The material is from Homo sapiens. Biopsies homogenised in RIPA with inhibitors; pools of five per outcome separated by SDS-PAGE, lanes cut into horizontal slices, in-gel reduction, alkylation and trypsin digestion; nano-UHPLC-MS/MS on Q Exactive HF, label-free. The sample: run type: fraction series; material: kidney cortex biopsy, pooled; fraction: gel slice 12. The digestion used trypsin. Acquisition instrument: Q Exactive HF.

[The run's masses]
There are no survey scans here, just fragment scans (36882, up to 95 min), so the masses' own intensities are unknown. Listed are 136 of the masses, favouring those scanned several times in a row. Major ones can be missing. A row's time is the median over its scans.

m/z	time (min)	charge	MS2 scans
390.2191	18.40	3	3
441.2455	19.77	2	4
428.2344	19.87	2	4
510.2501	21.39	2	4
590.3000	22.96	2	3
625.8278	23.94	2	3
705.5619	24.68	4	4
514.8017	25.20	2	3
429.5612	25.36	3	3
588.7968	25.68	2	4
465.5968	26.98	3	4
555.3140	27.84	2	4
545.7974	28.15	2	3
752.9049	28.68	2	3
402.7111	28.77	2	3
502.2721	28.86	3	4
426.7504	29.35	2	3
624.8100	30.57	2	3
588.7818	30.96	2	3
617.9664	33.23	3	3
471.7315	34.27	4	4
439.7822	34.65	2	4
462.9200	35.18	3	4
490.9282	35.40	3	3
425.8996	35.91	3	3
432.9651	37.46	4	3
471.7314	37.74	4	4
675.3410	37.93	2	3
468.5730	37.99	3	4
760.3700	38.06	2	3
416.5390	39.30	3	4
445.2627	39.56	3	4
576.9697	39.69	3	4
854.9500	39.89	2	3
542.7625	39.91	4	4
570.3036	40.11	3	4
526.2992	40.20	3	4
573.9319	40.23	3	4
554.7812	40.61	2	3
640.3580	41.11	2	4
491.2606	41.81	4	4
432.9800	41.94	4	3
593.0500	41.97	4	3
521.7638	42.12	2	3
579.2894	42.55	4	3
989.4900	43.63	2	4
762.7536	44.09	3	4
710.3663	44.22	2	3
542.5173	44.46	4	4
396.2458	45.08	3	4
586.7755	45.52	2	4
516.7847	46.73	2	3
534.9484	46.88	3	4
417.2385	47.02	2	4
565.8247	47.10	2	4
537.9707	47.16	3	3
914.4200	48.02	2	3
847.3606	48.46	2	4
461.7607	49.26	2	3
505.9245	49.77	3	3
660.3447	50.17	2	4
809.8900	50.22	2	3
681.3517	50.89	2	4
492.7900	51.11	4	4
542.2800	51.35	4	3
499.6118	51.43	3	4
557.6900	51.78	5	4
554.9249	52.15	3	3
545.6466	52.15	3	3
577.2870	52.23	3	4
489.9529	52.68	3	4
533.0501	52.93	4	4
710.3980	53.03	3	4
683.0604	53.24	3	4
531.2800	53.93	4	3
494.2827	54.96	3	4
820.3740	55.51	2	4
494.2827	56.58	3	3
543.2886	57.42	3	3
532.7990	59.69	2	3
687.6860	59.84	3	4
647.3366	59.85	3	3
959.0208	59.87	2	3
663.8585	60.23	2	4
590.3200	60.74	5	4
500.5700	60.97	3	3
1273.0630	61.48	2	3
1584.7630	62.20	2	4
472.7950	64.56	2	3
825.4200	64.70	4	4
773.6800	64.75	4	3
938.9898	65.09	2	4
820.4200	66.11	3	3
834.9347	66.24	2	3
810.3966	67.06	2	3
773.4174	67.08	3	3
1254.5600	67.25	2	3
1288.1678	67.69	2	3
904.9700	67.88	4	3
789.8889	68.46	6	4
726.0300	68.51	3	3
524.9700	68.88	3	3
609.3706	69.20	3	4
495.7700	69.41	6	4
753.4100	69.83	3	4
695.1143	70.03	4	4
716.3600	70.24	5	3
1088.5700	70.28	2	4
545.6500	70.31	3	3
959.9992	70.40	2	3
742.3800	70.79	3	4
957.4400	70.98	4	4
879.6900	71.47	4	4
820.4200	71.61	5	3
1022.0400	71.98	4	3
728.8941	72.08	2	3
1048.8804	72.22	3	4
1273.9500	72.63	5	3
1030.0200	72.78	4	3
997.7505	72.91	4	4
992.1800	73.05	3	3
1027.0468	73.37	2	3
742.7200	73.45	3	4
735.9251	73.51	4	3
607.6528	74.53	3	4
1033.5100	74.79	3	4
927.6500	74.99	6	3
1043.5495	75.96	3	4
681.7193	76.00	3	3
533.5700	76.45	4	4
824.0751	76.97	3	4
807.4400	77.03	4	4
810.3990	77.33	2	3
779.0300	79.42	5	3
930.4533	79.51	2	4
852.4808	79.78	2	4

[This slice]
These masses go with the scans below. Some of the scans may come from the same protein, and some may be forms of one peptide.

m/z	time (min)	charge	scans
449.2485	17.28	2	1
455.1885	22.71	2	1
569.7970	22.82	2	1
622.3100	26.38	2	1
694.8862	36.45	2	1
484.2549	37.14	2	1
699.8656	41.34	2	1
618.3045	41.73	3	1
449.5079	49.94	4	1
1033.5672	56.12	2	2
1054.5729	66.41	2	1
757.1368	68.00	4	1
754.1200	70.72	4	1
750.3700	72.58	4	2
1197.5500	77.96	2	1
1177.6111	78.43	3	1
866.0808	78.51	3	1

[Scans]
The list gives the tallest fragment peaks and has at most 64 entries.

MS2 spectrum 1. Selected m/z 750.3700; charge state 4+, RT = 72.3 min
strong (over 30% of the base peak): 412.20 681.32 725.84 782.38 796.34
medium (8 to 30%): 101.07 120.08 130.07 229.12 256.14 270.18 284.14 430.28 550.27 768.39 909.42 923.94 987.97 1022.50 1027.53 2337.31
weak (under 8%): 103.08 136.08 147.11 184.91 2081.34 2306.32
Peak labels:
y4: 550.27
y5: 681.32
y6: 796.34
y7: 909.42
y8: 1022.50
b9: 1027.53
b13^2: 725.84
b14^2: 782.38
b16^2: 923.94
b17^2: 987.97
int(ID): 229.12
int(PW-CO): 256.14
int(PW): 284.14
int(PWQ): 412.20
immonium Q: 101.07
immonium F: 120.08
Proposed peptides:
* IMRDSPVIDGHNDLPWQLLDMFNNR isolated at M+2 (very likely, 90%)

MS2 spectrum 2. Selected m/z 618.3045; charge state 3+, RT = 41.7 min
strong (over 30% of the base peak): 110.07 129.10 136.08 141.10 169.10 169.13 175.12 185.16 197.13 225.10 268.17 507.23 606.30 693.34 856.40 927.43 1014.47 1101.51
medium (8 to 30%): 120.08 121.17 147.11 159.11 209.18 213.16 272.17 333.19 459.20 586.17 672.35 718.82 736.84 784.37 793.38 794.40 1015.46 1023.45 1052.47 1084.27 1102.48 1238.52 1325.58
Peak labels:
y1: 175.12
y3: 333.19
y4: 507.23
y5: 606.30
y6: 693.34
y7: 856.40
y8: 927.43
y9: 1014.47
y10: 1101.51
y12: 1325.58
y13^2: 736.84
y14^2: 793.38
b2: 169.10
b3: 268.17
y14-H2O^2: 784.37
a2: 141.10
int(PV-CO): 169.13
int(VI-CO): 185.16
int(PV): 197.13
int(VI): 213.16
int(SH): 225.10
int(FSHS): 459.20
immonium H: 110.07
immonium F: 120.08
immonium Y: 136.08
Proposed peptides:
* APVIFSHSSAYSVC[+71.0371]ASR (likely, 75%)

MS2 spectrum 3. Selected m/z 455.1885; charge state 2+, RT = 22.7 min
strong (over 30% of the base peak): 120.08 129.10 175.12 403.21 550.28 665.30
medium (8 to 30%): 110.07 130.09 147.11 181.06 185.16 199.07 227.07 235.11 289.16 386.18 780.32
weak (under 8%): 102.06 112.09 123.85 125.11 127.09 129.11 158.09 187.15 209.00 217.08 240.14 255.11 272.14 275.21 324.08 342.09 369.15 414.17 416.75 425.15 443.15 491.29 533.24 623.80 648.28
Peak labels:
y1: 175.12
y2: 289.16
y3: 403.21
y4: 550.28
y5: 665.30
y6: 780.32
y1-NH3: 158.09
y2-NH3: 272.14
y3-NH3: 386.18
y4-NH3: 533.24
y5-NH3: 648.28
b2-H2O: 227.07
b3-H2O: 342.09
a1: 102.06
a2: 217.08
immonium R-NH3: 112.09
immonium F: 120.08
immonium R: 129.11
Proposed peptides:
* EDDFNNR (near certain, 99%)

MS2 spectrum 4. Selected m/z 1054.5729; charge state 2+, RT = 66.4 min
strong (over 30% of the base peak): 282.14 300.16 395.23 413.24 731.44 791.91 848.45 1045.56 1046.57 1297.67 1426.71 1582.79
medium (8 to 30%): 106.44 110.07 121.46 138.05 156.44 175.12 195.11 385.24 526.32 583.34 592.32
Peak labels:
y1: 175.12
y7: 731.44
y10: 1046.57
y11^2: 592.32
y13: 1297.67
y14: 1426.71
y16: 1582.79
y16^2: 791.91
y17^2: 848.45
b3: 300.16
b4: 413.24
b5: 526.32
b6: 583.34
b2-H2O: 195.11
b3-H2O: 282.14
b4-H2O: 395.23
parent-H2O^2: 1045.56
immonium H: 110.07
Proposed peptides:
* [+42.0106]-VASLIGVEGGHSIDSSLGVLR (very likely, 90%)

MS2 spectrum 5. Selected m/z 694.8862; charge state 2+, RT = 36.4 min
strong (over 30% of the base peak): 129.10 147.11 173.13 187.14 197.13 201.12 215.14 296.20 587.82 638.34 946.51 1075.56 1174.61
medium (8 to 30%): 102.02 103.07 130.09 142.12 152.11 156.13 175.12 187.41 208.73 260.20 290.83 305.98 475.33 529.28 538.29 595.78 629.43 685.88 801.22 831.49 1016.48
Peak labels:
y1: 147.11
y2: 260.20
y5: 629.43
y7: 831.49
y8: 946.51
y9: 1075.56
y9^2: 538.29
y10: 1174.61
y10^2: 587.82
y11^2: 638.34
b2: 215.14
b9: 1016.48
y1-H2O: 129.10
y1-NH3: 130.09
y9-H2O^2: 529.28
b2-H2O: 197.13
b3-H2O: 296.20
a2: 187.14
parent-H2O^2: 685.88
int(TV-CO): 173.13
int(TV): 201.12
Proposed peptides:
* ITVEDSDKQLLK (near certain, 99%)

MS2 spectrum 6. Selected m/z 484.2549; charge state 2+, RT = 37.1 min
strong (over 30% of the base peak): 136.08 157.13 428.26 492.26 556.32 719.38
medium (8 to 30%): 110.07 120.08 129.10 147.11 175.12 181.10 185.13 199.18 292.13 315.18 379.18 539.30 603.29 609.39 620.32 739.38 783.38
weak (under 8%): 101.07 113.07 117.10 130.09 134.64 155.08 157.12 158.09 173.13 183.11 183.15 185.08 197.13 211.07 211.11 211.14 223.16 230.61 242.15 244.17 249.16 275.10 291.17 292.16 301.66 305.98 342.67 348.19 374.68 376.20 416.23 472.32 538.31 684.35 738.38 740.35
Peak labels:
y1: 175.12
y3: 379.18
y4: 492.26
y5: 620.32
y6: 783.38
b2: 185.13
b3: 348.19
y1-NH3: 158.09
y3-CH4SO: 315.18
y4-CH4SO: 428.26
y5-CH4SO: 556.32
y5-NH3: 603.29
y6-CH4SO: 719.38
a2: 157.13
int(QL): 242.15
int(YQ): 292.13
immonium Q: 101.07
immonium Y: 136.08
Proposed peptides:
* ALYQLGM[+15.9949]R (near certain, 99%)

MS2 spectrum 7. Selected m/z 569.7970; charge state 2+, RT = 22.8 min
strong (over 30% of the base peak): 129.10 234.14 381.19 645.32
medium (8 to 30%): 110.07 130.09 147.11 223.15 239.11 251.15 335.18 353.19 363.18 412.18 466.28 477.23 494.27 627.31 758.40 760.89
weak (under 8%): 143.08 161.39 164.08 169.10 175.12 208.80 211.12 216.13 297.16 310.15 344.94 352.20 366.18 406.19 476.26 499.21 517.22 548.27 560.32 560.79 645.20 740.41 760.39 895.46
Peak labels:
y1: 147.11
y2: 234.14
y4: 406.19
y5: 477.23
y6: 548.27
y7: 645.32
y8: 758.40
y9: 895.46
b2: 143.08
b4: 381.19
b5: 494.27
y1-H2O: 129.10
y1-NH3: 130.09
y7-H2O: 627.31
b4-H2O: 363.18
b5-H2O: 476.26
a3: 216.13
a4: 353.19
a5: 466.28
parent-H2O^2: 560.79
int(PA): 169.10
int(TH-CO): 211.12
int(HI-CO): 223.15
int(TH): 239.11
int(HI): 251.15
int(PAAG): 297.16
int(ATH): 310.15
int(THI): 352.20
int(PAAGD): 412.18
immonium H: 110.07
Proposed peptides:
* AATHIPAAGDSK (near certain, 99%)

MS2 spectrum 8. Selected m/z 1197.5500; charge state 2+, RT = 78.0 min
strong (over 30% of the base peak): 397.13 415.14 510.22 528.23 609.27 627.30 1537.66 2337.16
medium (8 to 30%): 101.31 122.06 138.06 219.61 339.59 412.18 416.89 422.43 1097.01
Peak labels:
y5: 609.27
y12: 1537.66
b4: 415.14
b5: 528.23
b6: 627.30
b4-H2O: 397.13
b5-H2O: 510.22
Proposed peptides:
* [-17.0265]-QTDSLVMVNFYNNYISC[+57.0215]TNK (very likely, 90%)

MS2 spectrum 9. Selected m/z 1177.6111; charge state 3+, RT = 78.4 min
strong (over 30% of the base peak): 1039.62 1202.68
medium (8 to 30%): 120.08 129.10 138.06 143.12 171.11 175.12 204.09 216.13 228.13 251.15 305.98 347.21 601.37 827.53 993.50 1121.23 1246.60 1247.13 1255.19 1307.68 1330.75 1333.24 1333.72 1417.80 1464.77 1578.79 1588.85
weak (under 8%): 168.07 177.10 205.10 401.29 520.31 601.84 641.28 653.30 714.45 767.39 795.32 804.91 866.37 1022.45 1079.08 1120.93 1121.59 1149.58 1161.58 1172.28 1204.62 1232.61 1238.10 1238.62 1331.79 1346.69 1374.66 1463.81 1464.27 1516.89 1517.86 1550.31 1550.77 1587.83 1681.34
Peak labels:
y1: 175.12
y3: 401.29
y5: 601.37
y6: 714.45
y7: 827.53
y9: 1039.62
y9^2: 520.31
y10: 1202.68
y10^2: 601.84
y11: 1330.75
y12: 1417.80
y13: 1516.89
y19^2: 1079.08
y22^2: 1255.19
y24^2: 1333.24
y26^2: 1464.27
y28^2: 1550.31
y29^2: 1578.79
b2: 171.11
b3: 228.13
b9: 866.37
b11: 1022.45
b14: 1374.66
b24^2: 1246.60
b24-NH3^2: 1238.10
a2: 143.12
a14: 1346.69
int(GF-CO): 177.10
int(GF): 205.10
int(SK): 216.13
int(PEGLED): 641.28
immonium F: 120.08
y26^2 iso1: 1464.77
Proposed peptides:
* AVGFGGDFDGVPRVPEGLEDVSKYPDLIAELLR (near certain, 99%)

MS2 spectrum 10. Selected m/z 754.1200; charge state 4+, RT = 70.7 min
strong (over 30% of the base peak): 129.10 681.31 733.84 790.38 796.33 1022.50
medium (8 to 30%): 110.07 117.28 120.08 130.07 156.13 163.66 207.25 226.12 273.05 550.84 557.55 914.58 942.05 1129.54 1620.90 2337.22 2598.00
Peak labels:
y5: 681.31
y6: 796.33
y8: 1022.50
b13^2: 733.84
b14^2: 790.38
immonium H: 110.07
immonium F: 120.08
Proposed peptides:
* IM[+15.9949]RDSPVIDGHNDLPWQLLDMFNNR isolated at M+1 (toss-up, 60%)

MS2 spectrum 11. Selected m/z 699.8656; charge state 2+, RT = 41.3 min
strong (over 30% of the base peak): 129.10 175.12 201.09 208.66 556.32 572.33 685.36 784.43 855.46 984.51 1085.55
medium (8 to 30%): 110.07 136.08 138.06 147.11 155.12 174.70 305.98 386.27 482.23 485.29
Peak labels:
y1: 175.12
y5: 485.29
y6: 556.32
y7: 685.36
y8: 784.43
y9: 855.46
y10: 984.51
y11: 1085.55
b2: 201.09
Proposed peptides:
* EAITEAVEAPAAAR (near certain, 99%)

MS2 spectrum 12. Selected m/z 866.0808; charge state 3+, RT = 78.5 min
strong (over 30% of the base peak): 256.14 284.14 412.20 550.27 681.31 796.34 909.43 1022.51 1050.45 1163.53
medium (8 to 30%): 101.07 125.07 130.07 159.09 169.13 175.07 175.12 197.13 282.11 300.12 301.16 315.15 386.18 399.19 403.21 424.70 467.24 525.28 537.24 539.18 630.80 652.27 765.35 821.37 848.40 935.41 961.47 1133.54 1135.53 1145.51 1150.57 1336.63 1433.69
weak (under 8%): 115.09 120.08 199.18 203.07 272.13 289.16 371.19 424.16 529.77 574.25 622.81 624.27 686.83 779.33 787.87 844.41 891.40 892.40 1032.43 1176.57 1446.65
Peak labels:
y1: 175.12
y2: 289.16
y3: 403.21
y4: 550.27
y5: 681.31
y6: 796.34
y7: 909.43
y8: 1022.51
y9: 1150.57
y10: 1336.63
y11: 1433.69
b2: 203.07
b3: 300.12
b4: 399.19
b8: 821.37
b9: 935.41
b10: 1050.45
b11: 1163.53
b12^2: 630.80
b13: 1446.65
b14^2: 787.87
b15^2: 844.41
y2-NH3: 272.13
y3-NH3: 386.18
y6-NH3: 779.33
y7-H2O: 891.40
y7-NH3: 892.40
y9-NH3: 1133.54
b3-H2O: 282.11
b10-H2O: 1032.43
b11-H2O: 1145.51
a2: 175.07
a4: 371.19
int(PV-CO): 169.13
int(PV): 197.13
int(PW-CO): 256.14
int(PW): 284.14
int(WQ): 315.15
int(PWQ): 412.20
int(DGHN): 424.16
int(LPWQ): 525.28
immonium Q: 101.07
immonium F: 120.08
immonium W: 159.09
Proposed peptides:
* DSPVIDGHNDLPWQLLDMFNNR (near certain, 99%)

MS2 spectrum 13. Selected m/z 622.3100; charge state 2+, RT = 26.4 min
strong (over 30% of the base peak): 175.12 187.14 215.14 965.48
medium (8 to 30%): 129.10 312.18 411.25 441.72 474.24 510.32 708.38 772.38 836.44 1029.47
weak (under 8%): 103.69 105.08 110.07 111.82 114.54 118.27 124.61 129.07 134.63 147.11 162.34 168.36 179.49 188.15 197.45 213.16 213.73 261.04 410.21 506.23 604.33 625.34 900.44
Peak labels:
y1: 175.12
y2: 312.18
y3: 411.25
y4: 510.32
y5: 625.34
y6: 772.38
y7: 900.44
y8: 1029.47
b2: 215.14
y6-CH4SO: 708.38
y7-CH4SO: 836.44
y7-H2O^2: 441.72
y8-CH4SO: 965.48
y8-H2O^2: 506.23
a2: 187.14
immonium H: 110.07
Proposed peptides:
* TLEQM[+15.9949]DVVHR (near certain, 99%)

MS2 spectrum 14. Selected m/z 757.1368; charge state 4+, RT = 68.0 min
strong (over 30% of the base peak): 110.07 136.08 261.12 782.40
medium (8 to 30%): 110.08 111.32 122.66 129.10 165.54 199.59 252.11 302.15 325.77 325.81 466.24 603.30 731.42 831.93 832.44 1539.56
Peak labels:
y5: 603.30
y5^2: 302.15
b2: 252.11
b4: 466.24
b13^2: 782.40
b14^2: 831.93
immonium H: 110.07
immonium Y: 136.08
Proposed peptides:
* HNITLLWDREVADVLVDGYNVHYGAR (toss-up, 60%)

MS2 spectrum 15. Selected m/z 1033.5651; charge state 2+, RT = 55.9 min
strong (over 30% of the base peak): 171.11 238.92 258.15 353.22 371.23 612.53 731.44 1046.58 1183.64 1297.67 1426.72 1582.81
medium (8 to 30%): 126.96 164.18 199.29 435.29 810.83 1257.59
Compared with scan 4, the neutral mass is about 42.02 Da lighter. Shared peaks include scan 4's y7, y10, y13, y14 and y16. Shifted by that mass: that scan's b3 to 258.15, b4 to 371.23.
Peak labels:
y7: 731.44
y10: 1046.58
y11: 1183.64
y13: 1297.67
y14: 1426.72
y16: 1582.81
b2: 171.11
b3: 258.15
b4: 371.23
b4-H2O: 353.22
Proposed peptides:
* VASLIGVEGGHSIDSSLGVLR (very likely, 90%)

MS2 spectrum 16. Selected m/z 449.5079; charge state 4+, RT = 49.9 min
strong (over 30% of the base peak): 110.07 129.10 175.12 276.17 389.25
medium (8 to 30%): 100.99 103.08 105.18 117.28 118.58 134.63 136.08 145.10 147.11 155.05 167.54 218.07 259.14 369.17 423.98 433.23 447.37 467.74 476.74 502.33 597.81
Peak labels:
y1: 175.12
y2: 276.17
y3: 389.25
y4: 502.33
b8^2: 433.23
b9^2: 476.74
b11^2: 597.81
y2-NH3: 259.14
b9-H2O^2: 467.74
a2: 145.10
immonium H: 110.07
Proposed peptides:
* TAKEQGIHSLEVLITR (very likely, 90%)

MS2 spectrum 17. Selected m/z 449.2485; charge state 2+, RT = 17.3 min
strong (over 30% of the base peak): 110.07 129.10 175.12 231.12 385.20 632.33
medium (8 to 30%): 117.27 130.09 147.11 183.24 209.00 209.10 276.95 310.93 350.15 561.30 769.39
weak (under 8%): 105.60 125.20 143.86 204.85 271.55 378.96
Peak labels:
y1: 175.12
y4: 561.30
y5: 632.33
y6: 769.39
y6^2: 385.20
int(HA): 209.10
immonium H: 110.07
Proposed peptides:
* KHAEKER (very likely, 85%)

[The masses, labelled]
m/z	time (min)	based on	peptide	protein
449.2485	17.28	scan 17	KHAEKER	EPB41L5
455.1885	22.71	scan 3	EDDFNNR	CLPB
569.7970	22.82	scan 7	AATHIPAAGDSK	EPB41L5
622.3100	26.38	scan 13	TLEQM[+15.9949]DVVHR	DPEP1
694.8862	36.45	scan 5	ITVEDSDKQLLK	CLPB
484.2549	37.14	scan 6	ALYQLGM[+15.9949]R	DPEP1
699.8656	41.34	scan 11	EAITEAVEAPAAAR	ZGPAT
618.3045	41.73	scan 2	APVIFSHSSAYSVC[+71.0371]ASR (uncertain)	DPEP1, if the peptide is right
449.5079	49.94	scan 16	TAKEQGIHSLEVLITR	a variant or close relative of CLPB
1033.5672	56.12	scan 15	VASLIGVEGGHSIDSSLGVLR	DPEP1
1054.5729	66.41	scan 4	[+42.0106]-VASLIGVEGGHSIDSSLGVLR	DPEP1
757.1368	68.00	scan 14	HNITLLWDREVADVLVDGYNVHYGAR (uncertain)	CLPB, if the peptide is right
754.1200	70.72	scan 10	IM[+15.9949]RDSPVIDGHNDLPWQLLDMFNNR isolated at M+1 (uncertain)	DPEP1, if the peptide is right
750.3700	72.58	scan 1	IMRDSPVIDGHNDLPWQLLDMFNNR isolated at M+2	DPEP1
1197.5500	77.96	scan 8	[-17.0265]-QTDSLVMVNFYNNYISC[+57.0215]TNK	DPEP1
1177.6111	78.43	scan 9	AVGFGGDFDGVPRVPEGLEDVSKYPDLIAELLR	DPEP1
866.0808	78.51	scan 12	DSPVIDGHNDLPWQLLDMFNNR	DPEP1

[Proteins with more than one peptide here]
- Scans 1, 4, 6, 8, 9, 12, 13 and 15: 7 peptides of Dipeptidase 1 (DPEP1, P16444). These scans cover residues 26-50, 98-107, 134-162, 258-277 and 298-330 of its 411 residues. Scans 2 and 10 may belong here too.
- Scans 3, 5 and 16: 3 peptides of Mitochondrial disaggregase (CLPB, Q9H078) or of its close relatives. Scan 14 may belong here too.
- Scans 7 and 17: 2 peptides of Band 4.1-like protein 5 (EPB41L5, Q9HCM4). These scans cover residues 16-22 and 29-40 of its 733 residues.